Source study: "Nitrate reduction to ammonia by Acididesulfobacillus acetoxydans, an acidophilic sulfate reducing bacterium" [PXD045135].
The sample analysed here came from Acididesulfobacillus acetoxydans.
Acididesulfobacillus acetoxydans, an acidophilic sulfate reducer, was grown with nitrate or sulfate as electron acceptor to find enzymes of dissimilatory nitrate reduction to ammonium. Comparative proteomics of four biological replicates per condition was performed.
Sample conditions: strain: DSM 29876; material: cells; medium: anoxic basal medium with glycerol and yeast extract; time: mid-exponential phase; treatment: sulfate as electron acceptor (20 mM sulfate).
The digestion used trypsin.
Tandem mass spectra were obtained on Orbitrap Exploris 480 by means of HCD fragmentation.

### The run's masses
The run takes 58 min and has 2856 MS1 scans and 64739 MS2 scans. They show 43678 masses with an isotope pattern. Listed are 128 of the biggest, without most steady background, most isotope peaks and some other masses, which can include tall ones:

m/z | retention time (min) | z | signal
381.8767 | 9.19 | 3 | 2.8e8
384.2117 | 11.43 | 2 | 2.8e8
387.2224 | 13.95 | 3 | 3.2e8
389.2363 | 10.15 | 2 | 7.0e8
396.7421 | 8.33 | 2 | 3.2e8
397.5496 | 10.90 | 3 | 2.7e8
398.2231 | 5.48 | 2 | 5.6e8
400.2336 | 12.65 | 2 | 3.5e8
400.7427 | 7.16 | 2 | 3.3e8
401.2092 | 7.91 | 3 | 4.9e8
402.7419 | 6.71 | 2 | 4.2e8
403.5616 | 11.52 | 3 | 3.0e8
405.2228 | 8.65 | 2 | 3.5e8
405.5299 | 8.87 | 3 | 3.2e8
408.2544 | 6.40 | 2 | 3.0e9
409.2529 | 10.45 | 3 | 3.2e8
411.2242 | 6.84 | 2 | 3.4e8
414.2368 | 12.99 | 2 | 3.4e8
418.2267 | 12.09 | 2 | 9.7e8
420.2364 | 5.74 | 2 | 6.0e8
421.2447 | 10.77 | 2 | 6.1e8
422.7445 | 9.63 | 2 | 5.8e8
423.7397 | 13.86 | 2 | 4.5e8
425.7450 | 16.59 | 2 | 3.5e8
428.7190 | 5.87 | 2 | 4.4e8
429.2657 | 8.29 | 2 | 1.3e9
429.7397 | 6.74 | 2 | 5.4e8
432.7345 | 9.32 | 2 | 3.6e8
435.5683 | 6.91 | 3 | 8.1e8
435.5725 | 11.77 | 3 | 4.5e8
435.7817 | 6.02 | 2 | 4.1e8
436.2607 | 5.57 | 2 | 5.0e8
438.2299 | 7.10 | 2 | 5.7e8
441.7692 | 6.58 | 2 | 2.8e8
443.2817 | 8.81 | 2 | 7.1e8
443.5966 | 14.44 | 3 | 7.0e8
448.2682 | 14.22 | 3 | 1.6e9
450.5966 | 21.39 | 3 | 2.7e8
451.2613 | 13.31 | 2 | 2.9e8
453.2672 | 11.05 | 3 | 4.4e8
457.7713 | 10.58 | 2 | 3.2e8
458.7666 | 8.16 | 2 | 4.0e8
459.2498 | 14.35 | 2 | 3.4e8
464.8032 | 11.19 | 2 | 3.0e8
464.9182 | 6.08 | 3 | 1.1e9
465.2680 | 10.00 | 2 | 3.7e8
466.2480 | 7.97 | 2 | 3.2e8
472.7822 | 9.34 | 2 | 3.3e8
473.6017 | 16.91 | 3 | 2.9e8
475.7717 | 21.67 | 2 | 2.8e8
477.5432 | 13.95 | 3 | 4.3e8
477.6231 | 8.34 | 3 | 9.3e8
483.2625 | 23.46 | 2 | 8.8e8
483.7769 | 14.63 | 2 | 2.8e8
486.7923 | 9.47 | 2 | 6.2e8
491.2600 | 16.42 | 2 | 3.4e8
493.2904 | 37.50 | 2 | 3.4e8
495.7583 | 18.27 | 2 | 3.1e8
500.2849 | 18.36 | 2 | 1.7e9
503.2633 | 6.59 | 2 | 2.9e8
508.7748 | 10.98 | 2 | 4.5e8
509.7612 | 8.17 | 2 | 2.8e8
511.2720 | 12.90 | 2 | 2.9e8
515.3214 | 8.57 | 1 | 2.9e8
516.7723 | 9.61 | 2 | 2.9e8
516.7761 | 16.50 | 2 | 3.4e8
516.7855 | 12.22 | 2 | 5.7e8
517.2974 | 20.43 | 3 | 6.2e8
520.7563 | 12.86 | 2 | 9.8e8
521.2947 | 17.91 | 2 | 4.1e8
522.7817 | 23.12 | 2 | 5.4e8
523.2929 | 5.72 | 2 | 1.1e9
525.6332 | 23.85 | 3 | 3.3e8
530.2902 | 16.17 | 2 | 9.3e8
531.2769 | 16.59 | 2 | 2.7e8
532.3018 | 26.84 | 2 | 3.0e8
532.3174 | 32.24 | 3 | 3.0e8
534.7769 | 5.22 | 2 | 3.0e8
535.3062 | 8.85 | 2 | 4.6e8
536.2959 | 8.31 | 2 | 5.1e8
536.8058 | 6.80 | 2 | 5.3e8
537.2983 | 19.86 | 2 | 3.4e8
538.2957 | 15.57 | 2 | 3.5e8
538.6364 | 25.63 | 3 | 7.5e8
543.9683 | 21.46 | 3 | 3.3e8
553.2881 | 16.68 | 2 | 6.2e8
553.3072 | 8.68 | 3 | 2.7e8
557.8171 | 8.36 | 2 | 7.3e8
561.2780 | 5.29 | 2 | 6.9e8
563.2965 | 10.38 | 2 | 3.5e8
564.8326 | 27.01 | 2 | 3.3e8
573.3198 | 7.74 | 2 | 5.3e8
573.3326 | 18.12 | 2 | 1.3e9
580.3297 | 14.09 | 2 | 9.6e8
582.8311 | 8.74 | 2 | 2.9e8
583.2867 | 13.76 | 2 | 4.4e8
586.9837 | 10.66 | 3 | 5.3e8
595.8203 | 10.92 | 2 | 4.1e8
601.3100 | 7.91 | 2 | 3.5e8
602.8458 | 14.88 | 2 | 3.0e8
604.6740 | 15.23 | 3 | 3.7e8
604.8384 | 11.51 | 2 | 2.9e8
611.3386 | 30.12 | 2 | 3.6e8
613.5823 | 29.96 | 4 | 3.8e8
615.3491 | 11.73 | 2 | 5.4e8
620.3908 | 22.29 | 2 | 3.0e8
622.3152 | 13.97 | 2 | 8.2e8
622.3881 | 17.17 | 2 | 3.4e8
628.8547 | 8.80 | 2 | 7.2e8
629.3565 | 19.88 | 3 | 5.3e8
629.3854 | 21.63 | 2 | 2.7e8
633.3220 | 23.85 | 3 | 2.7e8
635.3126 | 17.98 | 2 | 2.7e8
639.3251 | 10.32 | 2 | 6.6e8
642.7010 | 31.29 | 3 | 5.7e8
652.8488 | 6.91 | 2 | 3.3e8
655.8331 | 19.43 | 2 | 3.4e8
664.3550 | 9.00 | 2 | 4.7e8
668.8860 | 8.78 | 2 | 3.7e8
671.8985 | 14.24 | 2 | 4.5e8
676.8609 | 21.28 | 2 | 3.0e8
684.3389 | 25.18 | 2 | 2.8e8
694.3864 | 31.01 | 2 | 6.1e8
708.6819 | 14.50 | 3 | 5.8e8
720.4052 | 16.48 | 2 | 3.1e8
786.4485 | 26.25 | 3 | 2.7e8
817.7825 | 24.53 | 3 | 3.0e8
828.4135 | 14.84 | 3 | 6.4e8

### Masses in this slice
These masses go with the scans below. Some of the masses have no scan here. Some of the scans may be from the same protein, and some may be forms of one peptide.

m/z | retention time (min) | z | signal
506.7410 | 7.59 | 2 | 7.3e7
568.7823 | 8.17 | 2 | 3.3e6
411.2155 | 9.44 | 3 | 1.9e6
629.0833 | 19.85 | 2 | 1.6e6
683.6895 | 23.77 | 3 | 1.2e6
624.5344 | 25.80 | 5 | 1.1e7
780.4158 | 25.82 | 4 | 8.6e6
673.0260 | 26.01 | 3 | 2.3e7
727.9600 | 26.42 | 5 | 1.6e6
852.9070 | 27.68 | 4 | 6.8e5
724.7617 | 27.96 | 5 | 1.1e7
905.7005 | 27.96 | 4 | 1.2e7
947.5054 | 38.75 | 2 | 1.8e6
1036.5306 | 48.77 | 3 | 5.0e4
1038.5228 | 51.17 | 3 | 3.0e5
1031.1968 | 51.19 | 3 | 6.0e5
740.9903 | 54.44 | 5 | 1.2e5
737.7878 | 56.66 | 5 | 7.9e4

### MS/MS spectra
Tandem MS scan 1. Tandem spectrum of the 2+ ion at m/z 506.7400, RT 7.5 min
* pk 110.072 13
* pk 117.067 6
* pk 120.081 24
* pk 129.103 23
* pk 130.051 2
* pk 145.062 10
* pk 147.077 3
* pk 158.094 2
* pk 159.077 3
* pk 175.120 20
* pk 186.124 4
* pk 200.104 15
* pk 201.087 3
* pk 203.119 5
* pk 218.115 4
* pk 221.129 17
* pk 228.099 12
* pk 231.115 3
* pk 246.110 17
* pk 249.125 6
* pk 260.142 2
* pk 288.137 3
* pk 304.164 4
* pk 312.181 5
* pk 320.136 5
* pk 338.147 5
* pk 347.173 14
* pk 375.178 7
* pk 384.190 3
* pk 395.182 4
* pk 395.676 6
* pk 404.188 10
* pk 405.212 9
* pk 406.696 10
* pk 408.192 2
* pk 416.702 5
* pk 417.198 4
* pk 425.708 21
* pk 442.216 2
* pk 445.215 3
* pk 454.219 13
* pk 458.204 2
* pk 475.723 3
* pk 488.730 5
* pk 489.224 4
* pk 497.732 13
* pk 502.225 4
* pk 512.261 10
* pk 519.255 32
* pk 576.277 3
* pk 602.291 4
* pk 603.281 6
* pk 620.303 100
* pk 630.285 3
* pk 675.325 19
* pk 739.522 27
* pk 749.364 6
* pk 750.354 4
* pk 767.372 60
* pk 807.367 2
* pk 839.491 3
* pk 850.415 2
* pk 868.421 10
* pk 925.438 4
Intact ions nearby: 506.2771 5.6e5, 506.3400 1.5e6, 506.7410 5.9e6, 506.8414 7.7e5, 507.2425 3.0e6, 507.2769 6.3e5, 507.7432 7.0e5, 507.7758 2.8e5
Interpretation: SGTFTNTER [0.99]
What each peak is:
* pk 110.072 13 ?
* pk 117.067 6 a2
* pk 120.081 24 immonium F
* pk 129.103 23 ?
* pk 130.051 2 ?
* pk 145.062 10 b2
* pk 147.077 3 ?
* pk 158.094 2 y1-NH3
* pk 159.077 3 internal GT
* pk 175.120 20 y1
* pk 186.124 4 ?
* pk 200.104 15 ?
* pk 201.087 3 ?
* pk 203.119 5 ?
* pk 218.115 4 a3
* pk 221.129 17 internal TF-CO
* pk 228.099 12 b3-H2O
* pk 231.115 3 internal TF-H2O
* pk 246.110 17 b3
* pk 249.125 6 internal TF
* pk 260.142 2 ?
* pk 288.137 3 ?
* pk 304.164 4 y2
* pk 312.181 5 ?
* pk 320.136 5 ?
* pk 338.147 5 ?
* pk 347.173 14 ?
* pk 375.178 7 ?
* pk 384.190 3 y6^2
* pk 395.182 4 ?
* pk 395.676 6 ?
* pk 404.188 10 ?
* pk 405.212 9 y3
* pk 406.696 10 ?
* pk 408.192 2 ?
* pk 416.702 5 ?
* pk 417.198 4 ?
* pk 425.708 21 y7-H2O^2
* pk 442.216 2 ?
* pk 445.215 3 ?
* pk 454.219 13 y8-H2O^2
* pk 458.204 2 ?
* pk 475.723 3 ?
* pk 488.730 5 ?
* pk 489.224 4 ?
* pk 497.732 13 precursor-H2O^2
* pk 502.225 4 y4-NH3
* pk 512.261 10 ?
* pk 519.255 32 y4
* pk 576.277 3 ?
* pk 602.291 4 y5-H2O
* pk 603.281 6 y5-NH3
* pk 620.303 100 y5
* pk 630.285 3 ?
* pk 675.325 19 ?
* pk 739.522 27 ?
* pk 749.364 6 y6-H2O
* pk 750.354 4 ?
* pk 767.372 60 y6
* pk 807.367 2 ?
* pk 839.491 3 ?
* pk 850.415 2 y7-H2O
* pk 868.421 10 y7
* pk 925.438 4 y8

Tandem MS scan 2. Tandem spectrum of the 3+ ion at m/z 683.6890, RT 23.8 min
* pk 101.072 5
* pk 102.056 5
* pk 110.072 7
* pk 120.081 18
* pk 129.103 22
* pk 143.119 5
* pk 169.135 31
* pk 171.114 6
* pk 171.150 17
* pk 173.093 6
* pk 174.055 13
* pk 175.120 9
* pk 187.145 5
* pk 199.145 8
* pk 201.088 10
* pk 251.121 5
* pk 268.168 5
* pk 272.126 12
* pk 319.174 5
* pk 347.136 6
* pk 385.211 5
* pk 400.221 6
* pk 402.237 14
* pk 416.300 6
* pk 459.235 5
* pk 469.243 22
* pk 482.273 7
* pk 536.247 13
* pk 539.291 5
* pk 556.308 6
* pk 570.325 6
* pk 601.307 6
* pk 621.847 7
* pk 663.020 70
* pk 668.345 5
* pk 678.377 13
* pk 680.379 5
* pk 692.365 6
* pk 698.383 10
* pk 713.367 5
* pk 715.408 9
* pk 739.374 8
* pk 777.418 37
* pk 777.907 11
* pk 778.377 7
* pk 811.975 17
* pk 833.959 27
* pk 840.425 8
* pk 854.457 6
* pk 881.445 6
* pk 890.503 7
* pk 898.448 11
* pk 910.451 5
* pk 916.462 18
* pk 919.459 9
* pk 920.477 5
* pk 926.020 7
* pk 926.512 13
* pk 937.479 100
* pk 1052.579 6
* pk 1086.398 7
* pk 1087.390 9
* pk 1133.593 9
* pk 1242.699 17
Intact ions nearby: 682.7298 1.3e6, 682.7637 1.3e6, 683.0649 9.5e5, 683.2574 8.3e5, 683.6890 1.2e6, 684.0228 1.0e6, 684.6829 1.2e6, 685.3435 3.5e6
Interpretation: LGTQGLQW(+31.99)PVPTAEHPGTK [0.90]
What each peak is:
* pk 101.072 5 immonium Q
* pk 102.056 5 immonium E
* pk 110.072 7 immonium H
* pk 120.081 18 ?
* pk 129.103 22 y1-H2O
* pk 143.119 5 a2
* pk 169.135 31 ?
* pk 171.114 6 b2
* pk 171.150 17 ?
* pk 173.093 6 ?
* pk 174.055 13 ?
* pk 175.120 9 ?
* pk 187.145 5 ?
* pk 199.145 8 ?
* pk 201.088 10 ?
* pk 251.121 5 ?
* pk 268.168 5 ?
* pk 272.126 12 ?
* pk 319.174 5 ?
* pk 347.136 6 ?
* pk 385.211 5 y4-NH3
* pk 400.221 6 b4
* pk 402.237 14 y4
* pk 416.300 6 ?
* pk 459.235 5 ?
* pk 469.243 22 y9^2
* pk 482.273 7 ?
* pk 536.247 13 internal PTAEH
* pk 539.291 5 y5
* pk 556.308 6 ?
* pk 570.325 6 b6
* pk 601.307 6 ?
* pk 621.847 7 ?
* pk 663.020 70 ?
* pk 668.345 5 y6
* pk 678.377 13 ?
* pk 680.379 5 b7-H2O
* pk 692.365 6 ?
* pk 698.383 10 b7
* pk 713.367 5 ?
* pk 715.408 9 ?
* pk 739.374 8 y7
* pk 777.418 37 ?
* pk 777.907 11 ?
* pk 778.377 7 ?
* pk 811.975 17 ?
* pk 833.959 27 ?
* pk 840.425 8 y8
* pk 854.457 6 ?
* pk 881.445 6 ?
* pk 890.503 7 ?
* pk 898.448 11 b8-H2O
* pk 910.451 5 ?
* pk 916.462 18 b8
* pk 919.459 9 y9-H2O
* pk 920.477 5 ?
* pk 926.020 7 ?
* pk 926.512 13 ?
* pk 937.479 100 y9
* pk 1052.579 6 ?
* pk 1086.398 7 ?
* pk 1087.390 9 ?
* pk 1133.593 9 y11
* pk 1242.699 17 ?

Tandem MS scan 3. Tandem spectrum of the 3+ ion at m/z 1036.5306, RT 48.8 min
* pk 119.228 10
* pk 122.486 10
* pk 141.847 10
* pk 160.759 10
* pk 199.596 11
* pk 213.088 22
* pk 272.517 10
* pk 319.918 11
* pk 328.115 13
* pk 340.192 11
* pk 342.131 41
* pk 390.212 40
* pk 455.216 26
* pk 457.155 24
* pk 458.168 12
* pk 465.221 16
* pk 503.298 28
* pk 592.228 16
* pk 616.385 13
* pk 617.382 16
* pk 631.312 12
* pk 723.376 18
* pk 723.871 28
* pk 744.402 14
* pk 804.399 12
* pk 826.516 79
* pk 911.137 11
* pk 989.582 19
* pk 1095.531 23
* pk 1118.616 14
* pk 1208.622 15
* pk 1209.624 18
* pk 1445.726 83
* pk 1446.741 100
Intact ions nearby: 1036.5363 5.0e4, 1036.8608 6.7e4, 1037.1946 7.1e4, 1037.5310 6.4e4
Interpretation: GLFM(+15.99)PIEYQLPDELPDDEYPLLLGTGR [0.90]
What each peak is:
* pk 119.228 10 ?
* pk 122.486 10 ?
* pk 141.847 10 ?
* pk 160.759 10 ?
* pk 199.596 11 ?
* pk 213.088 22 internal PD
* pk 272.517 10 ?
* pk 319.918 11 ?
* pk 328.115 13 internal PDD
* pk 340.192 11 ?
* pk 342.131 41 internal PDE
* pk 390.212 40 y4
* pk 455.216 26 internal LPDE
* pk 457.155 24 ?
* pk 458.168 12 ?
* pk 465.221 16 b4
* pk 503.298 28 y5
* pk 592.228 16 ?
* pk 616.385 13 y6
* pk 617.382 16 ?
* pk 631.312 12 internal PIEYQ
* pk 723.376 18 y13^2
* pk 723.871 28 y13^2 M+1
* pk 744.402 14 internal PIEYQL
* pk 804.399 12 b7
* pk 826.516 79 y8
* pk 911.137 11 ?
* pk 989.582 19 y9
* pk 1095.531 23 b9
* pk 1118.616 14 y10
* pk 1208.622 15 b10
* pk 1209.624 18 b10 M+1
* pk 1445.726 83 y13
* pk 1446.741 100 y13 M+1

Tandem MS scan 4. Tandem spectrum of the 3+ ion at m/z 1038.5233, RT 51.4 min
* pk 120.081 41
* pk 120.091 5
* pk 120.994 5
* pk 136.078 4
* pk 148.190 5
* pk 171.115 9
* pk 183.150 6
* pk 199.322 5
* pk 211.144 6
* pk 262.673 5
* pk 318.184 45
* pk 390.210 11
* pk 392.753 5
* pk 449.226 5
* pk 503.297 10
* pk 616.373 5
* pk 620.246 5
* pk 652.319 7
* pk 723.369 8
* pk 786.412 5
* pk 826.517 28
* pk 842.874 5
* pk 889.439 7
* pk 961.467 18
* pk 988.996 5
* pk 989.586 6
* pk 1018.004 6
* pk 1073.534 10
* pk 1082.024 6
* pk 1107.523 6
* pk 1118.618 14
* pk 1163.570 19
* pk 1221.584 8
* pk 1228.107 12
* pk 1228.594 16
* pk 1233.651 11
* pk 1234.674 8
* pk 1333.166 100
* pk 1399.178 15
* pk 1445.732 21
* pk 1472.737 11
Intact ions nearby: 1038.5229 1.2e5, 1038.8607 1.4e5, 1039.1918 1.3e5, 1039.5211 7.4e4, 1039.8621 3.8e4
Relative to scan 3, this peptide measures about 5.98 Da heavier. The peaks in common include that scan's y4, y5, y6, y8, y9, y10, y13 and y13^2.
Interpretation: GLFMPIEYQLPDELPDDEYPLLLGTGR + a sodium ion in place of a proton (+21.982 Da) (site open) [0.90]
What each peak is:
* pk 120.081 41 immonium F
* pk 120.091 5 ?
* pk 120.994 5 ?
* pk 136.078 4 immonium Y
* pk 148.190 5 ?
* pk 171.115 9 b2
* pk 183.150 6 internal PI-CO
* pk 199.322 5 ?
* pk 211.144 6 internal PI
* pk 262.673 5 ?
* pk 318.184 45 b3
* pk 390.210 11 y4
* pk 392.753 5 ?
* pk 449.226 5 b4
* pk 503.297 10 y5
* pk 616.373 5 y6
* pk 620.246 5 ?
* pk 652.319 7 ?
* pk 723.369 8 y13^2
* pk 786.412 5 ?
* pk 826.517 28 y8
* pk 842.874 5 ?
* pk 889.439 7 ?
* pk 961.467 18 y17^2
* pk 988.996 5 ?
* pk 989.586 6 y9
* pk 1018.004 6 y18^2
* pk 1073.534 10 y19-NH3^2
* pk 1082.024 6 y19^2
* pk 1107.523 6 ?
* pk 1118.618 14 y10
* pk 1163.570 19 y20^2
* pk 1221.584 8 ?
* pk 1228.107 12 y21^2
* pk 1228.594 16 ?
* pk 1233.651 11 y11
* pk 1234.674 8 ?
* pk 1333.166 100 y23^2
* pk 1399.178 15 ?
* pk 1445.732 21 y13
* pk 1472.737 11 ?

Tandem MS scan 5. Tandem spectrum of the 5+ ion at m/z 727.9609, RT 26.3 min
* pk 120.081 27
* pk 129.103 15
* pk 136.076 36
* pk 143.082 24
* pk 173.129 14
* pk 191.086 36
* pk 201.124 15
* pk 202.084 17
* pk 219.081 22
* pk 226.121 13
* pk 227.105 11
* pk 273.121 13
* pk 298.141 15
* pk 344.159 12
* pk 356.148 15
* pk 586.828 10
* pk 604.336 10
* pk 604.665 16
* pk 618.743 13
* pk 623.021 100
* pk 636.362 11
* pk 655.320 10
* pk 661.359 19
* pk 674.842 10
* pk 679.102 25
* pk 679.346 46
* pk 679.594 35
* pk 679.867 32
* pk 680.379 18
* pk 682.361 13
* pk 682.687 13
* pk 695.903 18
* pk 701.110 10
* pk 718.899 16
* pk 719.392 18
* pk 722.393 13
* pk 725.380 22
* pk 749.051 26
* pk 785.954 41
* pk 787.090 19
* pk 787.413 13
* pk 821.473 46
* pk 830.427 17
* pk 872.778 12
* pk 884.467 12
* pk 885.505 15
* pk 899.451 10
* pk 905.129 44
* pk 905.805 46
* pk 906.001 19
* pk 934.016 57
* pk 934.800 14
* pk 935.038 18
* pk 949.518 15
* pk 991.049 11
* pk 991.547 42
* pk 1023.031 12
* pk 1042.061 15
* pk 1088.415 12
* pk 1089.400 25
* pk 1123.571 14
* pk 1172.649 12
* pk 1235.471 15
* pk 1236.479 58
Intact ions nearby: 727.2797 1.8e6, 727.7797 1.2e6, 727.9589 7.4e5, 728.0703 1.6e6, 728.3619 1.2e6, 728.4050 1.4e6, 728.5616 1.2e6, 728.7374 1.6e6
Interpretation: NSAALESYSPEELAEM(+15.99)SPQDAERLGIKDGERVK [0.90]
What each peak is:
* pk 120.081 27 ?
* pk 129.103 15 y1-H2O
* pk 136.076 36 immonium Y
* pk 143.082 24 ?
* pk 173.129 14 ?
* pk 191.086 36 ?
* pk 201.124 15 ?
* pk 202.084 17 b2
* pk 219.081 22 ?
* pk 226.121 13 ?
* pk 227.105 11 ?
* pk 273.121 13 b3
* pk 298.141 15 ?
* pk 344.159 12 b4
* pk 356.148 15 ?
* pk 586.828 10 ?
* pk 604.336 10 y16^3
* pk 604.665 16 y16^3 M+1
* pk 618.743 13 ?
* pk 623.021 100 ?
* pk 636.362 11 ?
* pk 655.320 10 ?
* pk 661.359 19 ?
* pk 674.842 10 ?
* pk 679.102 25 ?
* pk 679.346 46 ?
* pk 679.594 35 ?
* pk 679.867 32 ?
* pk 680.379 18 ?
* pk 682.361 13 y18^3
* pk 682.687 13 ?
* pk 695.903 18 ?
* pk 701.110 10 ?
* pk 718.899 16 ?
* pk 719.392 18 ?
* pk 722.393 13 ?
* pk 725.380 22 y19^3
* pk 749.051 26 y20^3
* pk 785.954 41 ?
* pk 787.090 19 ?
* pk 787.413 13 ?
* pk 821.473 46 ?
* pk 830.427 17 ?
* pk 872.778 12 y23^3
* pk 884.467 12 ?
* pk 885.505 15 ?
* pk 899.451 10 ?
* pk 905.129 44 y24^3
* pk 905.805 46 ?
* pk 906.001 19 y16^2
* pk 934.016 57 ?
* pk 934.800 14 ?
* pk 935.038 18 ?
* pk 949.518 15 y17^2
* pk 991.049 11 ?
* pk 991.547 42 ?
* pk 1023.031 12 y18^2
* pk 1042.061 15 ?
* pk 1088.415 12 ?
* pk 1089.400 25 ?
* pk 1123.571 14 ?
* pk 1172.649 12 ?
* pk 1235.471 15 ?
* pk 1236.479 58 ?

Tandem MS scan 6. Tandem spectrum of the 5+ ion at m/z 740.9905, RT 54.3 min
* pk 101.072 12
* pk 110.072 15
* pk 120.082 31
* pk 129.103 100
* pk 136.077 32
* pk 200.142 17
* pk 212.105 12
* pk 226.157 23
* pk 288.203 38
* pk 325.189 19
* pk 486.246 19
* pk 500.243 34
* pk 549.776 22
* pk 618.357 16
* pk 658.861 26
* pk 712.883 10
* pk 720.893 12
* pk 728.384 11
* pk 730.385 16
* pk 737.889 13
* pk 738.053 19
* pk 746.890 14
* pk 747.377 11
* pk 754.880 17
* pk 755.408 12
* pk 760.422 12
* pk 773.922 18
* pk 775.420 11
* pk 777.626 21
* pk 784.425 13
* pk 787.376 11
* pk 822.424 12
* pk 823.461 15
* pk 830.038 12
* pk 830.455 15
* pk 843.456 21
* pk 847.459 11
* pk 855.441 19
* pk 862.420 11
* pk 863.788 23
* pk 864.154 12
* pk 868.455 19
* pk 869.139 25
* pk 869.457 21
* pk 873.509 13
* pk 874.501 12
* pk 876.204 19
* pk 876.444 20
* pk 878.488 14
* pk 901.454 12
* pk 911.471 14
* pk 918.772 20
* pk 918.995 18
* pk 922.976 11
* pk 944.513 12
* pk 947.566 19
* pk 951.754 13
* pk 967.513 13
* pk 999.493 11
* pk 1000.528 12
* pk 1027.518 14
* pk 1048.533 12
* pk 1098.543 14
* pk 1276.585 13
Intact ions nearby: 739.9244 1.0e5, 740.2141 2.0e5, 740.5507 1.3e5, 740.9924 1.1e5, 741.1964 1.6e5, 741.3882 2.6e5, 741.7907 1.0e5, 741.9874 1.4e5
Interpretation: AKFEEAWHVPLNPKPGFM(+15.99)IPDMFEAAISKDLR [0.70]; else AKFEEAWHVPLNPKPGFMIPDM(+15.99)FEAAISKDLR [0.15]
The peaks do not settle the modification site.
What each peak is (top candidate):
* pk 101.072 12 ?
* pk 110.072 15 immonium H
* pk 120.082 31 immonium F
* pk 129.103 100 ?
* pk 136.077 32 ?
* pk 200.142 17 b2
* pk 212.105 12 ?
* pk 226.157 23 ?
* pk 288.203 38 y2
* pk 325.189 19 internal PLN
* pk 486.246 19 ?
* pk 500.243 34 b8^2
* pk 549.776 22 b9^2
* pk 618.357 16 y5
* pk 658.861 26 ?
* pk 712.883 10 ?
* pk 720.893 12 ?
* pk 728.384 11 ?
* pk 730.385 16 ?
* pk 737.889 13 y13-H2O^2
* pk 738.053 19 ?
* pk 746.890 14 y13^2
* pk 747.377 11 ?
* pk 754.880 17 ?
* pk 755.408 12 ?
* pk 760.422 12 ?
* pk 773.922 18 ?
* pk 775.420 11 ?
* pk 777.626 21 ?
* pk 784.425 13 ?
* pk 787.376 11 ?
* pk 822.424 12 ?
* pk 823.461 15 ?
* pk 830.038 12 ?
* pk 830.455 15 ?
* pk 843.456 21 ?
* pk 847.459 11 ?
* pk 855.441 19 ?
* pk 862.420 11 b7
* pk 863.788 23 ?
* pk 864.154 12 ?
* pk 868.455 19 y23^3
* pk 869.139 25 ?
* pk 869.457 21 ?
* pk 873.509 13 y8
* pk 874.501 12 ?
* pk 876.204 19 ?
* pk 876.444 20 ?
* pk 878.488 14 ?
* pk 901.454 12 ?
* pk 911.471 14 ?
* pk 918.772 20 ?
* pk 918.995 18 ?
* pk 922.976 11 ?
* pk 944.513 12 ?
* pk 947.566 19 ?
* pk 951.754 13 ?
* pk 967.513 13 ?
* pk 999.493 11 b8
* pk 1000.528 12 ?
* pk 1027.518 14 y18^2
* pk 1048.533 12 b18^2
* pk 1098.543 14 b9
* pk 1276.585 13 ?

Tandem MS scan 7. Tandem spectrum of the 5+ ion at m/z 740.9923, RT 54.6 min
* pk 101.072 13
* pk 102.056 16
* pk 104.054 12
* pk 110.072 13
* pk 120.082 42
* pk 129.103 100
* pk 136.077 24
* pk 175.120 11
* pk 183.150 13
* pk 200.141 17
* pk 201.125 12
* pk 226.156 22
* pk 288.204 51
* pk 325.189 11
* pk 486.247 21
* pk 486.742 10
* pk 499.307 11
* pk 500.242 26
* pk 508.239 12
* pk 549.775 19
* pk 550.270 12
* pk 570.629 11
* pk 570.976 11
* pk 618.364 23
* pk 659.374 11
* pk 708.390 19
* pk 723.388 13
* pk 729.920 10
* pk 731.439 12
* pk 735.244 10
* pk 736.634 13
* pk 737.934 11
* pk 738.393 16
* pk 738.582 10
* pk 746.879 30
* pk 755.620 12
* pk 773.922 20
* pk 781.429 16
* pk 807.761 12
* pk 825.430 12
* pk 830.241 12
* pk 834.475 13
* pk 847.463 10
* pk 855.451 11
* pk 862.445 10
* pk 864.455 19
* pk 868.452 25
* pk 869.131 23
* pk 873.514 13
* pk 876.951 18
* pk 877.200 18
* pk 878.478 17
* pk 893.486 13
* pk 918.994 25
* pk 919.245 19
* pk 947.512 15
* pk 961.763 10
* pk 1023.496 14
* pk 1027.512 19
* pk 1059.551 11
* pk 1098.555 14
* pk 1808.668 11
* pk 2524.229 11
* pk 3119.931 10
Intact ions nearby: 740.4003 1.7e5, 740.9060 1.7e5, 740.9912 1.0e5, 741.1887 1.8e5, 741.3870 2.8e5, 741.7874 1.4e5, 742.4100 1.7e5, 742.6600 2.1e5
Interpretation: AKFEEAWHVPLNPKPGFM(+15.99)IPDMFEAAISKDLR [0.85]
What each peak is:
* pk 101.072 13 ?
* pk 102.056 16 immonium E
* pk 104.054 12 immonium M
* pk 110.072 13 immonium H
* pk 120.082 42 immonium F
* pk 129.103 100 ?
* pk 136.077 24 ?
* pk 175.120 11 y1
* pk 183.150 13 ?
* pk 200.141 17 b2
* pk 201.125 12 ?
* pk 226.156 22 ?
* pk 288.204 51 y2
* pk 325.189 11 internal PLN
* pk 486.247 21 ?
* pk 486.742 10 ?
* pk 499.307 11 ?
* pk 500.242 26 b8^2
* pk 508.239 12 ?
* pk 549.775 19 b9^2
* pk 550.270 12 ?
* pk 570.629 11 ?
* pk 570.976 11 ?
* pk 618.364 23 y5
* pk 659.374 11 ?
* pk 708.390 19 ?
* pk 723.388 13 ?
* pk 729.920 10 ?
* pk 731.439 12 y6
* pk 735.244 10 ?
* pk 736.634 13 ?
* pk 737.934 11 ?
* pk 738.393 16 ?
* pk 738.582 10 ?
* pk 746.879 30 y13^2
* pk 755.620 12 ?
* pk 773.922 20 ?
* pk 781.429 16 ?
* pk 807.761 12 b21^3
* pk 825.430 12 ?
* pk 830.241 12 ?
* pk 834.475 13 ?
* pk 847.463 10 ?
* pk 855.451 11 ?
* pk 862.445 10 ?
* pk 864.455 19 b15-NH3^2
* pk 868.452 25 y23^3
* pk 869.131 23 ?
* pk 873.514 13 y8
* pk 876.951 18 y15^2
* pk 877.200 18 ?
* pk 878.478 17 ?
* pk 893.486 13 ?
* pk 918.994 25 ?
* pk 919.245 19 ?
* pk 947.512 15 ?
* pk 961.763 10 ?
* pk 1023.496 14 ?
* pk 1027.512 19 y18^2
* pk 1059.551 11 ?
* pk 1098.555 14 b9
* pk 1808.668 11 ?
* pk 2524.229 11 ?
* pk 3119.931 10 ?

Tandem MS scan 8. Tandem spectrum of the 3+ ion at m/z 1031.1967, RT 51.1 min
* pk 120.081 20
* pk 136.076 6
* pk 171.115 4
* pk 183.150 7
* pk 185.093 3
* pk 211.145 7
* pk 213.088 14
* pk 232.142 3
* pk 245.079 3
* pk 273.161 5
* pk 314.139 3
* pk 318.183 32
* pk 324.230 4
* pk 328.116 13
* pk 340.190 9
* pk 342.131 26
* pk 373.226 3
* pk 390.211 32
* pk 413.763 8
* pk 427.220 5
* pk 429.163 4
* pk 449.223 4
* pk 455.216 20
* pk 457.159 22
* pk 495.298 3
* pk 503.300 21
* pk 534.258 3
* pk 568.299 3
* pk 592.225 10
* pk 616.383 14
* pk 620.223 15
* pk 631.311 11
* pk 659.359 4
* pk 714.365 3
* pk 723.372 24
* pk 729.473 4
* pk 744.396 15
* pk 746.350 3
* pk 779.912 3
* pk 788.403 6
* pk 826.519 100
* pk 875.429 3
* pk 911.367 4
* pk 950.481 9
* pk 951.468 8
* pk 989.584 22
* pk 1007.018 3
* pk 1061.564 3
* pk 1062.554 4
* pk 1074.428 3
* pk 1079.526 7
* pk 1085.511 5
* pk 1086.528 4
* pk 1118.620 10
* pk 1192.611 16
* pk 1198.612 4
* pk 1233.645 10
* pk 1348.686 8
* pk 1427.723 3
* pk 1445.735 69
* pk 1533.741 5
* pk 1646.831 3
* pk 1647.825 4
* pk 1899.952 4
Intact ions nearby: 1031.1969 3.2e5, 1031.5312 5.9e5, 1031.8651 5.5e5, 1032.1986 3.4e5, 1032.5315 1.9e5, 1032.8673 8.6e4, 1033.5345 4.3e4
Compared with scan 3, this peptide measures about 16.00 Da lighter. Shared peaks include that scan's y4, y5, y6, y8, y9, y10, y13 and y13^2. Shifted by that mass: scan 3's b4 to 449.223, b7 to 788.403, b9 to 1079.526, b10 to 1192.611.
Interpretation: GLFMPIEYQLPDELPDDEYPLLLGTGR [0.90]
What each peak is:
* pk 120.081 20 immonium F
* pk 136.076 6 immonium Y
* pk 171.115 4 b2
* pk 183.150 7 internal PI-CO
* pk 185.093 3 internal PD-CO
* pk 211.145 7 internal PI
* pk 213.088 14 internal PD
* pk 232.142 3 y2
* pk 245.079 3 internal DE
* pk 273.161 5 ?
* pk 314.139 3 ?
* pk 318.183 32 b3
* pk 324.230 4 internal PLL
* pk 328.116 13 internal PDD
* pk 340.190 9 internal PIE
* pk 342.131 26 internal PDE
* pk 373.226 3 ?
* pk 390.211 32 y4
* pk 413.763 8 y8^2
* pk 427.220 5 ?
* pk 429.163 4 ?
* pk 449.223 4 b4
* pk 455.216 20 internal LPDE
* pk 457.159 22 internal PDDE
* pk 495.298 3 y9^2
* pk 503.300 21 y5
* pk 534.258 3 internal IEYQ
* pk 568.299 3 ?
* pk 592.225 10 ?
* pk 616.383 14 y6
* pk 620.223 15 internal PDDEY
* pk 631.311 11 internal PIEYQ
* pk 659.359 4 b6
* pk 714.365 3 y13-H2O^2
* pk 723.372 24 y13^2
* pk 729.473 4 y7
* pk 744.396 15 internal PIEYQL
* pk 746.350 3 ?
* pk 779.912 3 y14^2
* pk 788.403 6 b7
* pk 826.519 100 y8
* pk 875.429 3 ?
* pk 911.367 4 ?
* pk 950.481 9 y17^2
* pk 951.468 8 b8
* pk 989.584 22 y9
* pk 1007.018 3 y18^2
* pk 1061.564 3 ?
* pk 1062.554 4 y19-NH3^2
* pk 1074.428 3 ?
* pk 1079.526 7 b9
* pk 1085.511 5 ?
* pk 1086.528 4 ?
* pk 1118.620 10 y10
* pk 1192.611 16 b10
* pk 1198.612 4 ?
* pk 1233.645 10 y11
* pk 1348.686 8 y12
* pk 1427.723 3 y13-H2O
* pk 1445.735 69 y13
* pk 1533.741 5 b13
* pk 1646.831 3 b14
* pk 1647.825 4 b14 M+1
* pk 1899.952 4 y17

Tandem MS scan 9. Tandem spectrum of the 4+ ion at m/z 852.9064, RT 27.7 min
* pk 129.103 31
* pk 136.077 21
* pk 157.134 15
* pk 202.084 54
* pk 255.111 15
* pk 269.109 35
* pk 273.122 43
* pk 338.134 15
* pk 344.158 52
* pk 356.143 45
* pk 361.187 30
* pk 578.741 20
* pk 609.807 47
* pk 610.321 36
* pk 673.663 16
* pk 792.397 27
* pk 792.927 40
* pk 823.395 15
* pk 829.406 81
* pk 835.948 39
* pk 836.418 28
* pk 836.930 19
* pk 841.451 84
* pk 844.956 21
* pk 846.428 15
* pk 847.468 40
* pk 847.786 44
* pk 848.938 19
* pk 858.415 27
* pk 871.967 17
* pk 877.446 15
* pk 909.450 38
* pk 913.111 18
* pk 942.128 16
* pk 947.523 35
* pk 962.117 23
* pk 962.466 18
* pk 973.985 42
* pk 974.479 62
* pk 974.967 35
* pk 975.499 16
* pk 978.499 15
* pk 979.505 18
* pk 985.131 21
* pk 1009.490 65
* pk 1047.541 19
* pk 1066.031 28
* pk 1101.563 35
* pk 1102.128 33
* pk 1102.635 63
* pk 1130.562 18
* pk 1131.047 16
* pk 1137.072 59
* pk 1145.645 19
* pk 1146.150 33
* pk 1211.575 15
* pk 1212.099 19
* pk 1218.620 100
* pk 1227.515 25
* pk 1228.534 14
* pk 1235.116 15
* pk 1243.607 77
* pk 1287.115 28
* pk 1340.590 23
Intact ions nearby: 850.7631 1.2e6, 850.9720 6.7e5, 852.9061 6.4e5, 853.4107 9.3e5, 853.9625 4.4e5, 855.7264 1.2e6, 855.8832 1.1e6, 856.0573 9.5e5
Compared with scan 5, the neutral mass is about 227.17 Da lighter. The peaks in common include scan 5's b2, b3 and b4. Moved by the same mass, divided by the ion's charge: that scan's y18^2 to 909.450 (y16^2 here), y24^3 to 829.406 (y22^3 here).
Interpretation: NSAALESYSPEELAEM(+15.99)SPQDAERLGIKDGER [0.90]
What each peak is:
* pk 129.103 31 ?
* pk 136.077 21 immonium Y
* pk 157.134 15 ?
* pk 202.084 54 b2
* pk 255.111 15 b3-H2O
* pk 269.109 35 ?
* pk 273.122 43 b3
* pk 338.134 15 internal SYS
* pk 344.158 52 b4
* pk 356.143 45 ?
* pk 361.187 30 y3
* pk 578.741 20 ?
* pk 609.807 47 ?
* pk 610.321 36 ?
* pk 673.663 16 ?
* pk 792.397 27 ?
* pk 792.927 40 ?
* pk 823.395 15 ?
* pk 829.406 81 y22^3
* pk 835.948 39 ?
* pk 836.418 28 ?
* pk 836.930 19 ?
* pk 841.451 84 ?
* pk 844.956 21 ?
* pk 846.428 15 ?
* pk 847.468 40 ?
* pk 847.786 44 ?
* pk 848.938 19 ?
* pk 858.415 27 y23^3
* pk 871.967 17 ?
* pk 877.446 15 y16-CH4SO^2
* pk 909.450 38 y16^2
* pk 913.111 18 ?
* pk 942.128 16 ?
* pk 947.523 35 ?
* pk 962.117 23 ?
* pk 962.466 18 ?
* pk 973.985 42 y17^2
* pk 974.479 62 y17^2 M+1
* pk 974.967 35 ?
* pk 975.499 16 ?
* pk 978.499 15 ?
* pk 979.505 18 ?
* pk 985.131 21 ?
* pk 1009.490 65 y18^2
* pk 1047.541 19 ?
* pk 1066.031 28 y19^2
* pk 1101.563 35 ?
* pk 1102.128 33 ?
* pk 1102.635 63 ?
* pk 1130.562 18 y20^2
* pk 1131.047 16 ?
* pk 1137.072 59 ?
* pk 1145.645 19 ?
* pk 1146.150 33 ?
* pk 1211.575 15 ?
* pk 1212.099 19 ?
* pk 1218.620 100 ?
* pk 1227.515 25 ?
* pk 1228.534 14 ?
* pk 1235.116 15 ?
* pk 1243.607 77 y22^2
* pk 1287.115 28 y23^2
* pk 1340.590 23 ?

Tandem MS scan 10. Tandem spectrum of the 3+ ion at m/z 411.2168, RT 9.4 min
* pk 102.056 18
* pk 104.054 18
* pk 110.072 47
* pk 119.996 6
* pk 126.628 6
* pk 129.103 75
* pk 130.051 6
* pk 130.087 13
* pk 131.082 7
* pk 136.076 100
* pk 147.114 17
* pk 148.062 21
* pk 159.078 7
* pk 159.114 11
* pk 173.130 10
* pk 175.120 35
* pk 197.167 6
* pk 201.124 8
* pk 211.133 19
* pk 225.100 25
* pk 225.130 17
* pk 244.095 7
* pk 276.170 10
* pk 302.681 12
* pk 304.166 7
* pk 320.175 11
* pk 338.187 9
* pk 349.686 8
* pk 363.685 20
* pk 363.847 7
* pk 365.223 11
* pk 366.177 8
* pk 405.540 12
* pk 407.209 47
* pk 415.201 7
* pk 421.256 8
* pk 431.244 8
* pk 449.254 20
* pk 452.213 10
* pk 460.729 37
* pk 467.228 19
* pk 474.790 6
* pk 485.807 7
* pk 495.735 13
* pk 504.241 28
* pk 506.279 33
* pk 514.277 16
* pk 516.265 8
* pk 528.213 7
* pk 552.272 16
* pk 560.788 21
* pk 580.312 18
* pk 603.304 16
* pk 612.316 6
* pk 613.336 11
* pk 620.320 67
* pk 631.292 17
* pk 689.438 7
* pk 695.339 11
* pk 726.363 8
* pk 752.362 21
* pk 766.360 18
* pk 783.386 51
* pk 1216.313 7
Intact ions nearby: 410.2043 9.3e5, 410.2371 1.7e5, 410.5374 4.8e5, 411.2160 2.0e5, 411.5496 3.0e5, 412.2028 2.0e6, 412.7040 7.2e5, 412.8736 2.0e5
Interpretation: unidentified

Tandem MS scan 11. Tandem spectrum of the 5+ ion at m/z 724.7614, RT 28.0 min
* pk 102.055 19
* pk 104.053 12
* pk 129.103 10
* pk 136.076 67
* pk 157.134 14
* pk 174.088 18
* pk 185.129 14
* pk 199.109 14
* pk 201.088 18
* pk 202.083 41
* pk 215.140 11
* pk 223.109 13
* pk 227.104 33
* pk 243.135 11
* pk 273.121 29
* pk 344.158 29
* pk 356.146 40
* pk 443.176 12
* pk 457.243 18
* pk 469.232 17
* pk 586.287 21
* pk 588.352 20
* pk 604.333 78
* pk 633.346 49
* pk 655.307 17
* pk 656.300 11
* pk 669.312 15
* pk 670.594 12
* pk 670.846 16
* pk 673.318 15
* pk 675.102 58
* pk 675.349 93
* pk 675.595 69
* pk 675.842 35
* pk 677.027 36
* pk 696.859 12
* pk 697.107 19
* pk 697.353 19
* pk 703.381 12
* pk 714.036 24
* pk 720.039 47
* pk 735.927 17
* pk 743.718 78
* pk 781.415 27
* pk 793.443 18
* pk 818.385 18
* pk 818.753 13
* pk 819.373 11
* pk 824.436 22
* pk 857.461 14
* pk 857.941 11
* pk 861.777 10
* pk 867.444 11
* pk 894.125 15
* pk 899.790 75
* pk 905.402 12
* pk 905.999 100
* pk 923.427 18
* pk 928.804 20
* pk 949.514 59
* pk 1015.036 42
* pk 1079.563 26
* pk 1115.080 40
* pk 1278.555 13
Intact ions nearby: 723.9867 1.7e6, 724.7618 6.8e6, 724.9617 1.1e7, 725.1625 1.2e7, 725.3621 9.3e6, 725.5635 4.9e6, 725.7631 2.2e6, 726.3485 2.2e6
Against scan 5, the neutral mass is about 16.00 Da lighter. Recurring here: that scan's b2, b3, b4, y16^2, y16^3 and y17^2. Shifted by that mass, divided by the ion's charge: that scan's y18^2 to 1015.036, y18^3 to 677.027, y19^3 to 720.039, y20^3 to 743.718, y23^3 to 867.444.
Interpretation: NSAALESYSPEELAEMSPQDAERLGIKDGERVK [0.99]
What each peak is:
* pk 102.055 19 immonium E
* pk 104.053 12 immonium M
* pk 129.103 10 y1-H2O
* pk 136.076 67 immonium Y
* pk 157.134 14 internal AL-CO
* pk 174.088 18 a2
* pk 185.129 14 internal AL
* pk 199.109 14 internal PE-CO
* pk 201.088 18 internal AE
* pk 202.083 41 b2
* pk 215.140 11 internal LE-CO
* pk 223.109 13 ?
* pk 227.104 33 internal PE
* pk 243.135 11 internal LE
* pk 273.121 29 b3
* pk 344.158 29 b4
* pk 356.146 40 internal PEE
* pk 443.176 12 ?
* pk 457.243 18 b5
* pk 469.232 17 internal PEEL
* pk 586.287 21 b6
* pk 588.352 20 y5
* pk 604.333 78 y16^3
* pk 633.346 49 y17^3
* pk 655.307 17 b7-H2O
* pk 656.300 11 b7-NH3
* pk 669.312 15 internal PEELAE
* pk 670.594 12 ?
* pk 670.846 16 ?
* pk 673.318 15 b7
* pk 675.102 58 ?
* pk 675.349 93 ?
* pk 675.595 69 ?
* pk 675.842 35 ?
* pk 677.027 36 y18^3
* pk 696.859 12 ?
* pk 697.107 19 ?
* pk 697.353 19 ?
* pk 703.381 12 y6
* pk 714.036 24 ?
* pk 720.039 47 y19^3
* pk 735.927 17 y13^2
* pk 743.718 78 y20^3
* pk 781.415 27 y21^3
* pk 793.443 18 y14^2
* pk 818.385 18 ?
* pk 818.753 13 ?
* pk 819.373 11 ?
* pk 824.436 22 y22^3
* pk 857.461 14 ?
* pk 857.941 11 ?
* pk 861.777 10 ?
* pk 867.444 11 y23^3
* pk 894.125 15 ?
* pk 899.790 75 y24^3
* pk 905.402 12 b9-H2O
* pk 905.999 100 y16^2
* pk 923.427 18 ?
* pk 928.804 20 y25^3
* pk 949.514 59 y17^2
* pk 1015.036 42 y18^2
* pk 1079.563 26 y19^2
* pk 1115.080 40 y20^2
* pk 1278.555 13 b12

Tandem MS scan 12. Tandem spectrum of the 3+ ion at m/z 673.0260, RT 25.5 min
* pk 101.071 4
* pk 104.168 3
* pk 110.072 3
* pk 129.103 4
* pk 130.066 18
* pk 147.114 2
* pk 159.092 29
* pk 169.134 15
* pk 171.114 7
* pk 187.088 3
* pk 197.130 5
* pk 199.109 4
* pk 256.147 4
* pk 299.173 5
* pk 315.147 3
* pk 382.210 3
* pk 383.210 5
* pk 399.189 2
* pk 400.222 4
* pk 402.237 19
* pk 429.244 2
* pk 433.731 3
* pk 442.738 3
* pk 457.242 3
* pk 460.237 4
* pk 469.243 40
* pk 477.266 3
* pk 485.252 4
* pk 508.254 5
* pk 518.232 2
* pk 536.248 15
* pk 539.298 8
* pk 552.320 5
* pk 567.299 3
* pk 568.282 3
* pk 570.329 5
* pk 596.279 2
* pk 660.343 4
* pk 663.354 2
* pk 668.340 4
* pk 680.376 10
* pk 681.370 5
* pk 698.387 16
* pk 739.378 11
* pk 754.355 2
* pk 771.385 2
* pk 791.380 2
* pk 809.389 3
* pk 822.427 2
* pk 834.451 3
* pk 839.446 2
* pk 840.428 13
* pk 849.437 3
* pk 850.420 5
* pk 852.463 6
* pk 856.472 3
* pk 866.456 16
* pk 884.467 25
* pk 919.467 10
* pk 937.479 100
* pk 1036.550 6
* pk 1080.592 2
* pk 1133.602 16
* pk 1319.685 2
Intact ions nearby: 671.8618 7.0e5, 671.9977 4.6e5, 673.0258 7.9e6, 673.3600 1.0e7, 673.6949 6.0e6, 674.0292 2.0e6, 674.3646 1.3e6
Compared with scan 2, this peptide measures about 31.99 Da lighter. Shared peaks include that scan's y4, y5, y6, y7, y8, y9, y9^2 and y11. Moved by the same mass: scan 2's b8 to 884.467.
Interpretation: LGTQGLQWPVPTAEHPGTK [0.98]
What each peak is:
* pk 101.071 4 immonium Q
* pk 104.168 3 ?
* pk 110.072 3 immonium H
* pk 129.103 4 y1-H2O
* pk 130.066 18 ?
* pk 147.114 2 y1
* pk 159.092 29 immonium W
* pk 169.134 15 internal PV-CO
* pk 171.114 7 b2
* pk 187.088 3 ?
* pk 197.130 5 internal PV
* pk 199.109 4 internal PT
* pk 256.147 4 ?
* pk 299.173 5 internal QGL
* pk 315.147 3 internal QW
* pk 382.210 3 b4-H2O
* pk 383.210 5 internal WPV
* pk 399.189 2 internal PTAE
* pk 400.222 4 b4
* pk 402.237 19 y4
* pk 429.244 2 ?
* pk 433.731 3 ?
* pk 442.738 3 ?
* pk 457.242 3 b5
* pk 460.237 4 y9-H2O^2
* pk 469.243 40 y9^2
* pk 477.266 3 ?
* pk 485.252 4 internal GLQW
* pk 508.254 5 ?
* pk 518.232 2 ?
* pk 536.248 15 internal PTAEH
* pk 539.298 8 y5
* pk 552.320 5 b6-H2O
* pk 567.299 3 y11^2
* pk 568.282 3 ?
* pk 570.329 5 b6
* pk 596.279 2 ?
* pk 660.343 4 y12^2
* pk 663.354 2 ?
* pk 668.340 4 y6
* pk 680.376 10 b7-H2O
* pk 681.370 5 ?
* pk 698.387 16 b7
* pk 739.378 11 y7
* pk 754.355 2 ?
* pk 771.385 2 ?
* pk 791.380 2 ?
* pk 809.389 3 ?
* pk 822.427 2 ?
* pk 834.451 3 ?
* pk 839.446 2 ?
* pk 840.428 13 y8
* pk 849.437 3 ?
* pk 850.420 5 ?
* pk 852.463 6 ?
* pk 856.472 3 a8
* pk 866.456 16 b8-H2O
* pk 884.467 25 b8
* pk 919.467 10 y9-H2O
* pk 937.479 100 y9
* pk 1036.550 6 y10
* pk 1080.592 2 b10
* pk 1133.602 16 y11
* pk 1319.685 2 y12

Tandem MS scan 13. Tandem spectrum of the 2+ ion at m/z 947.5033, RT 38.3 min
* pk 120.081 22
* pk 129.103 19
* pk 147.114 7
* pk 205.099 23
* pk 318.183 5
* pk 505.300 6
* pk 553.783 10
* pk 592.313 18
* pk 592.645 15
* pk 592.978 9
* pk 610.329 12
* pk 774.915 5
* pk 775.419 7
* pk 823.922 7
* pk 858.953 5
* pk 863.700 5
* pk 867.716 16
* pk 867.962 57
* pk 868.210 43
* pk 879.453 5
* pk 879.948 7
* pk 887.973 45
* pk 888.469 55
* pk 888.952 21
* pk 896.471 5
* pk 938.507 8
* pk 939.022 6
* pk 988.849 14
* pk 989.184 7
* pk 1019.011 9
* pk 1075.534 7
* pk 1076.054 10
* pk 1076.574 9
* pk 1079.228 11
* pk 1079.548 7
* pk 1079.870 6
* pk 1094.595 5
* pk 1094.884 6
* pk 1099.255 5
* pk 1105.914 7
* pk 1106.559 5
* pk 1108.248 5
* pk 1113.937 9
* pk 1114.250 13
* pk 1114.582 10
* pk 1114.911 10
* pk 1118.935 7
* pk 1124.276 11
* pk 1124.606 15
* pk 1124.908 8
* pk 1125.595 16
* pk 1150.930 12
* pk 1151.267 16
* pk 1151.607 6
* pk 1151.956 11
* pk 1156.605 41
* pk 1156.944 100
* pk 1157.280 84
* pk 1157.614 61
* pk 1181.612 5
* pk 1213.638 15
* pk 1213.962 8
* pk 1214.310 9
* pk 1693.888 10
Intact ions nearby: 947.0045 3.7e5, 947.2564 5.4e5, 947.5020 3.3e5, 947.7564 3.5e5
Interpretation: no peptide assigned

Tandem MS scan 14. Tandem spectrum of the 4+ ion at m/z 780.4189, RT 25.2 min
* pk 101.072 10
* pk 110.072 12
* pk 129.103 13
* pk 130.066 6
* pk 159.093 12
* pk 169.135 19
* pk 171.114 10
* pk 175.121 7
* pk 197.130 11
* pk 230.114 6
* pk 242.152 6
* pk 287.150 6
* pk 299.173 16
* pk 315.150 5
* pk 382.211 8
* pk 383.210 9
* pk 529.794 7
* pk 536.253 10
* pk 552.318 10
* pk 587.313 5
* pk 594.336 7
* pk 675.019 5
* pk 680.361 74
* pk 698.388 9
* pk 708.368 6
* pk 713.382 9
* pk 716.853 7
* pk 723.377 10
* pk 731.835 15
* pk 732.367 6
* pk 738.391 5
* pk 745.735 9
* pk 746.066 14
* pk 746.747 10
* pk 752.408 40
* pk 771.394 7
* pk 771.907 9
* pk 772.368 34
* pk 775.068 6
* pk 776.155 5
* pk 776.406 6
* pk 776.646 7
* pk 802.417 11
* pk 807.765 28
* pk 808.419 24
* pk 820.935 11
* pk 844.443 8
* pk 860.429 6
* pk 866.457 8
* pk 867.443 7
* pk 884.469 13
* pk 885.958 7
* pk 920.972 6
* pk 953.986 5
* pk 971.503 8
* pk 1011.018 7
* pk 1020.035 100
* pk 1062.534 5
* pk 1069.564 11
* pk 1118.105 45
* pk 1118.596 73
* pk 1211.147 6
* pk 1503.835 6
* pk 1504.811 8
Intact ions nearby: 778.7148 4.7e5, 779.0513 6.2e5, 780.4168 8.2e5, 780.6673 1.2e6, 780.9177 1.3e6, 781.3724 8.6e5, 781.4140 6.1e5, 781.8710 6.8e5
Compared with scan 12, this peptide measures about 1101.59 Da heavier. The peaks in common include scan 12's b2, b7 and b8. Shifted by that mass, divided by the ion's charge: that scan's y4 to 1503.835 (y13 here), y9^2 to 1020.035 (y18^2 here), y11^2 to 1118.105 (y20^2 here), y12^2 to 1211.147 (y21^2 here).
Interpretation: LGTQGLQWPVPTAEHPGTKFLHEGKFSR [0.90]
What each peak is:
* pk 101.072 10 immonium Q
* pk 110.072 12 immonium H
* pk 129.103 13 ?
* pk 130.066 6 ?
* pk 159.093 12 immonium W
* pk 169.135 19 internal PV-CO
* pk 171.114 10 b2
* pk 175.121 7 y1
* pk 197.130 11 internal PV
* pk 230.114 6 internal TQ
* pk 242.152 6 internal LQ
* pk 287.150 6 internal QW-CO
* pk 299.173 16 internal QGL
* pk 315.150 5 internal QW
* pk 382.211 8 b4-H2O
* pk 383.210 9 internal WPV
* pk 529.794 7 ?
* pk 536.253 10 internal PTAEH
* pk 552.318 10 b6-H2O
* pk 587.313 5 ?
* pk 594.336 7 y5
* pk 675.019 5 ?
* pk 680.361 74 y18^3
* pk 698.388 9 b7
* pk 708.368 6 ?
* pk 713.382 9 y19^3
* pk 716.853 7 ?
* pk 723.377 10 y6
* pk 731.835 15 ?
* pk 732.367 6 ?
* pk 738.391 5 ?
* pk 745.735 9 y20^3
* pk 746.066 14 y20^3 M+1
* pk 746.747 10 ?
* pk 752.408 40 y13^2
* pk 771.394 7 ?
* pk 771.907 9 ?
* pk 772.368 34 ?
* pk 775.068 6 ?
* pk 776.155 5 precursor-NH3^4
* pk 776.406 6 precursor-NH3^4 M+1
* pk 776.646 7 ?
* pk 802.417 11 ?
* pk 807.765 28 y21^3
* pk 808.419 24 b15^2
* pk 820.935 11 y14^2
* pk 844.443 8 ?
* pk 860.429 6 y7
* pk 866.457 8 b8-H2O
* pk 867.443 7 b8-NH3
* pk 884.469 13 b8
* pk 885.958 7 ?
* pk 920.972 6 y16^2
* pk 953.986 5 ?
* pk 971.503 8 y17^2
* pk 1011.018 7 y18-H2O^2
* pk 1020.035 100 y18^2
* pk 1062.534 5 ?
* pk 1069.564 11 y19^2
* pk 1118.105 45 y20^2
* pk 1118.596 73 ?
* pk 1211.147 6 y21^2
* pk 1503.835 6 y13
* pk 1504.811 8 ?

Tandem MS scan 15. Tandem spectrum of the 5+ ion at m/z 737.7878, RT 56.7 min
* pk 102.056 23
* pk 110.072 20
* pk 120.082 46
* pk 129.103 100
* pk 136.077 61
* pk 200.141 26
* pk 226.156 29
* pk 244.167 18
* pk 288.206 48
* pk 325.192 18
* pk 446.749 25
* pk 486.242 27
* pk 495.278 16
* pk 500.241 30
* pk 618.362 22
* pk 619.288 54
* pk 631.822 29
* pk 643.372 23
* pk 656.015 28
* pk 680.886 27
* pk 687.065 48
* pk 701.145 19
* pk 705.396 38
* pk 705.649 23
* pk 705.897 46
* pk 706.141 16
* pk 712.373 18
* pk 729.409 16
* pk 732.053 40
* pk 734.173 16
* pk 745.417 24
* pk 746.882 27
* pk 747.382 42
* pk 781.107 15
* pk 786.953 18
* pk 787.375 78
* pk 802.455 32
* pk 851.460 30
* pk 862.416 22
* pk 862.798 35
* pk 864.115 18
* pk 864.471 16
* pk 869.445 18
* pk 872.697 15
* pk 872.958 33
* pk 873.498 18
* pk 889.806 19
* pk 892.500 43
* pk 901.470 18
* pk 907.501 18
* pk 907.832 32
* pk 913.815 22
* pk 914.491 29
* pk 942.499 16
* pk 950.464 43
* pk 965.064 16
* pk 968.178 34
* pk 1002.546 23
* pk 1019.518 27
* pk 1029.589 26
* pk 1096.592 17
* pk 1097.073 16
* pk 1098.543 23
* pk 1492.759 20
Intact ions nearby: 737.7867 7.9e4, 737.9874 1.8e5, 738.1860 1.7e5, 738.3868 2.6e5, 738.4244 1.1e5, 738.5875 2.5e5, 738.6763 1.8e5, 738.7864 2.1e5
Compared with scan 7, the neutral mass is about 16.02 Da lighter. Shared peaks include scan 7's b2, b8^2, b9, y2, y5 and y13^2. Moved by the same mass, divided by the ion's charge: that scan's y18^2 to 1019.518.
Interpretation: AKFEEAWHVPLNPKPGFMIPDMFEAAISKDLR [0.90]
What each peak is:
* pk 102.056 23 immonium E
* pk 110.072 20 immonium H
* pk 120.082 46 immonium F
* pk 129.103 100 ?
* pk 136.077 61 ?
* pk 200.141 26 b2
* pk 226.156 29 ?
* pk 244.167 18 ?
* pk 288.206 48 y2
* pk 325.192 18 ?
* pk 446.749 25 ?
* pk 486.242 27 ?
* pk 495.278 16 ?
* pk 500.241 30 b8^2
* pk 618.362 22 y5
* pk 619.288 54 ?
* pk 631.822 29 ?
* pk 643.372 23 ?
* pk 656.015 28 ?
* pk 680.886 27 ?
* pk 687.065 48 ?
* pk 701.145 19 ?
* pk 705.396 38 ?
* pk 705.649 23 ?
* pk 705.897 46 ?
* pk 706.141 16 ?
* pk 712.373 18 ?
* pk 729.409 16 ?
* pk 732.053 40 ?
* pk 734.173 16 ?
* pk 745.417 24 ?
* pk 746.882 27 y13^2
* pk 747.382 42 y13^2 M+1
* pk 781.107 15 ?
* pk 786.953 18 ?
* pk 787.375 78 ?
* pk 802.455 32 ?
* pk 851.460 30 ?
* pk 862.416 22 b7
* pk 862.798 35 ?
* pk 864.115 18 ?
* pk 864.471 16 ?
* pk 869.445 18 ?
* pk 872.697 15 ?
* pk 872.958 33 ?
* pk 873.498 18 ?
* pk 889.806 19 ?
* pk 892.500 43 ?
* pk 901.470 18 b16^2
* pk 907.501 18 ?
* pk 907.832 32 ?
* pk 913.815 22 ?
* pk 914.491 29 ?
* pk 942.499 16 ?
* pk 950.464 43 ?
* pk 965.064 16 ?
* pk 968.178 34 ?
* pk 1002.546 23 ?
* pk 1019.518 27 y18^2
* pk 1029.589 26 ?
* pk 1096.592 17 ?
* pk 1097.073 16 b19^2
* pk 1098.543 23 b9
* pk 1492.759 20 y13

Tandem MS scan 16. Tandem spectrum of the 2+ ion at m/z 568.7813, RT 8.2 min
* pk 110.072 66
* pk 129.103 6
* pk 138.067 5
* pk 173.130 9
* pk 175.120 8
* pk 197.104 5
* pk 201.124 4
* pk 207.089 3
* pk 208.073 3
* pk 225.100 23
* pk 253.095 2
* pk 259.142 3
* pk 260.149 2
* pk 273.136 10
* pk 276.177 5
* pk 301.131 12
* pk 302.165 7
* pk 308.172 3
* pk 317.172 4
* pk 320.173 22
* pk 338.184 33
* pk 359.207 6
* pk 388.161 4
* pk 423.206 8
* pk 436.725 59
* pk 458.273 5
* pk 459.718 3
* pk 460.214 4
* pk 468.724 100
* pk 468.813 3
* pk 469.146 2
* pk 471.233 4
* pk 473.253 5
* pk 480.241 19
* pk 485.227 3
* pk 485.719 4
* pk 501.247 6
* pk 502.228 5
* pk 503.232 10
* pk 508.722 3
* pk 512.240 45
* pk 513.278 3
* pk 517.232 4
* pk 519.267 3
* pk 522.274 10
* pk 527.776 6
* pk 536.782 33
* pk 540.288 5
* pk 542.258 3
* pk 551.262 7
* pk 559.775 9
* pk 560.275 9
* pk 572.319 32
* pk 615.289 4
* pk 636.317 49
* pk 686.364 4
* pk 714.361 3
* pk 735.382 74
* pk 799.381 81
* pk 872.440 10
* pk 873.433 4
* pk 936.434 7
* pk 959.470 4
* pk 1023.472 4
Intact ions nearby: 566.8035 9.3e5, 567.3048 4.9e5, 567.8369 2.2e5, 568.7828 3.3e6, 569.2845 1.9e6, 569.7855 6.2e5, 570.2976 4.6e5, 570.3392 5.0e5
Interpretation: LSHYNVM(+15.99)TR [0.99]
What each peak is:
* pk 110.072 66 immonium H
* pk 129.103 6 ?
* pk 138.067 5 ?
* pk 173.130 9 a2
* pk 175.120 8 y1
* pk 197.104 5 internal SH-CO
* pk 201.124 4 b2
* pk 207.089 3 internal SH-H2O
* pk 208.073 3 ?
* pk 225.100 23 internal SH
* pk 253.095 2 ?
* pk 259.142 3 y2-NH3
* pk 260.149 2 ?
* pk 273.136 10 internal HY-CO
* pk 276.177 5 ?
* pk 301.131 12 internal HY
* pk 302.165 7 ?
* pk 308.172 3 ?
* pk 317.172 4 ?
* pk 320.173 22 b3-H2O
* pk 338.184 33 b3
* pk 359.207 6 y3-CH4SO
* pk 388.161 4 internal SHY
* pk 423.206 8 y3
* pk 436.725 59 y7-CH4SO^2
* pk 458.273 5 y4-CH4SO
* pk 459.718 3 y7-H2O^2
* pk 460.214 4 y7-NH3^2
* pk 468.724 100 y7^2
* pk 468.813 3 ?
* pk 469.146 2 ?
* pk 471.233 4 ?
* pk 473.253 5 a4
* pk 480.241 19 y8-CH4SO^2
* pk 485.227 3 ?
* pk 485.719 4 ?
* pk 501.247 6 b4
* pk 502.228 5 ?
* pk 503.232 10 y8-H2O^2
* pk 508.722 3 ?
* pk 512.240 45 y8^2
* pk 513.278 3 ?
* pk 517.232 4 ?
* pk 519.267 3 ?
* pk 522.274 10 y4
* pk 527.776 6 ?
* pk 536.782 33 precursor-CH4SO^2
* pk 540.288 5 ?
* pk 542.258 3 ?
* pk 551.262 7 ?
* pk 559.775 9 precursor-H2O^2
* pk 560.275 9 precursor-NH3^2
* pk 572.319 32 y5-CH4SO
* pk 615.289 4 b5
* pk 636.317 49 y5
* pk 686.364 4 a6
* pk 714.361 3 b6
* pk 735.382 74 y6-CH4SO
* pk 799.381 81 y6
* pk 872.440 10 y7-CH4SO
* pk 873.433 4 ?
* pk 936.434 7 y7
* pk 959.470 4 y8-CH4SO
* pk 1023.472 4 y8

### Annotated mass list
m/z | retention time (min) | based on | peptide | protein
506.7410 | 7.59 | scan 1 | SGTFTNTER | Formate dehydrogenase (A0A8S0WMR2)
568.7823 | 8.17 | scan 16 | LSHYNVM(+15.99)TR | Formate dehydrogenase (A0A8S0WMR2)
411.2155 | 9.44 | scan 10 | unassigned | -
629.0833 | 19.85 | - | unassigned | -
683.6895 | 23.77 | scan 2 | LGTQGLQW(+31.99)PVPTAEHPGTK | Formate dehydrogenase (A0A8S0WMR2)
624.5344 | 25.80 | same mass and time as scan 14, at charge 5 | LGTQGLQWPVPTAEHPGTKFLHEGKFSR | Formate dehydrogenase (A0A8S0WMR2)
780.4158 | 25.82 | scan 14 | LGTQGLQWPVPTAEHPGTKFLHEGKFSR | Formate dehydrogenase (A0A8S0WMR2)
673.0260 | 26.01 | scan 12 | LGTQGLQWPVPTAEHPGTK | Formate dehydrogenase (A0A8S0WMR2)
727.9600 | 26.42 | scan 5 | NSAALESYSPEELAEM(+15.99)SPQDAERLGIKDGERVK | Formate dehydrogenase (A0A8S0WMR2)
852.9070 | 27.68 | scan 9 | NSAALESYSPEELAEM(+15.99)SPQDAERLGIKDGER | Formate dehydrogenase (A0A8S0WMR2)
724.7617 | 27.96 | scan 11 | NSAALESYSPEELAEMSPQDAERLGIKDGERVK | Formate dehydrogenase (A0A8S0WMR2)
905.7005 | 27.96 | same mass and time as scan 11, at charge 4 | NSAALESYSPEELAEMSPQDAERLGIKDGERVK | Formate dehydrogenase (A0A8S0WMR2)
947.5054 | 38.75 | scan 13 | unassigned | -
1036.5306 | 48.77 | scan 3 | GLFM(+15.99)PIEYQLPDELPDDEYPLLLGTGR | Formate dehydrogenase (A0A8S0WMR2)
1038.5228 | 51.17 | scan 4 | GLFMPIEYQLPDELPDDEYPLLLGTGR plus a sodium ion in place of a proton (+21.982 Da), site not determined | Formate dehydrogenase (A0A8S0WMR2)
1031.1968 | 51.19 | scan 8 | GLFMPIEYQLPDELPDDEYPLLLGTGR | Formate dehydrogenase (A0A8S0WMR2)
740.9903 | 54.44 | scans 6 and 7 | AKFEEAWHVPLNPKPGFM(+15.99)IPDMFEAAISKDLR | Formate dehydrogenase (A0A8S0WMR2)
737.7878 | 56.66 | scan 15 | AKFEEAWHVPLNPKPGFMIPDMFEAAISKDLR | Formate dehydrogenase (A0A8S0WMR2)

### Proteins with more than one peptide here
- Scans 1, 2, 3, 4, 5, 6, 7, 8, 9, 11, 12, 14, 15 and 16: 8 peptides of Formate dehydrogenase (DEACI_0613, A0A8S0WMR2). These scans cover residues 220-251, 307-315, 375-402, 405-431 and 433-474 of its 535 residues.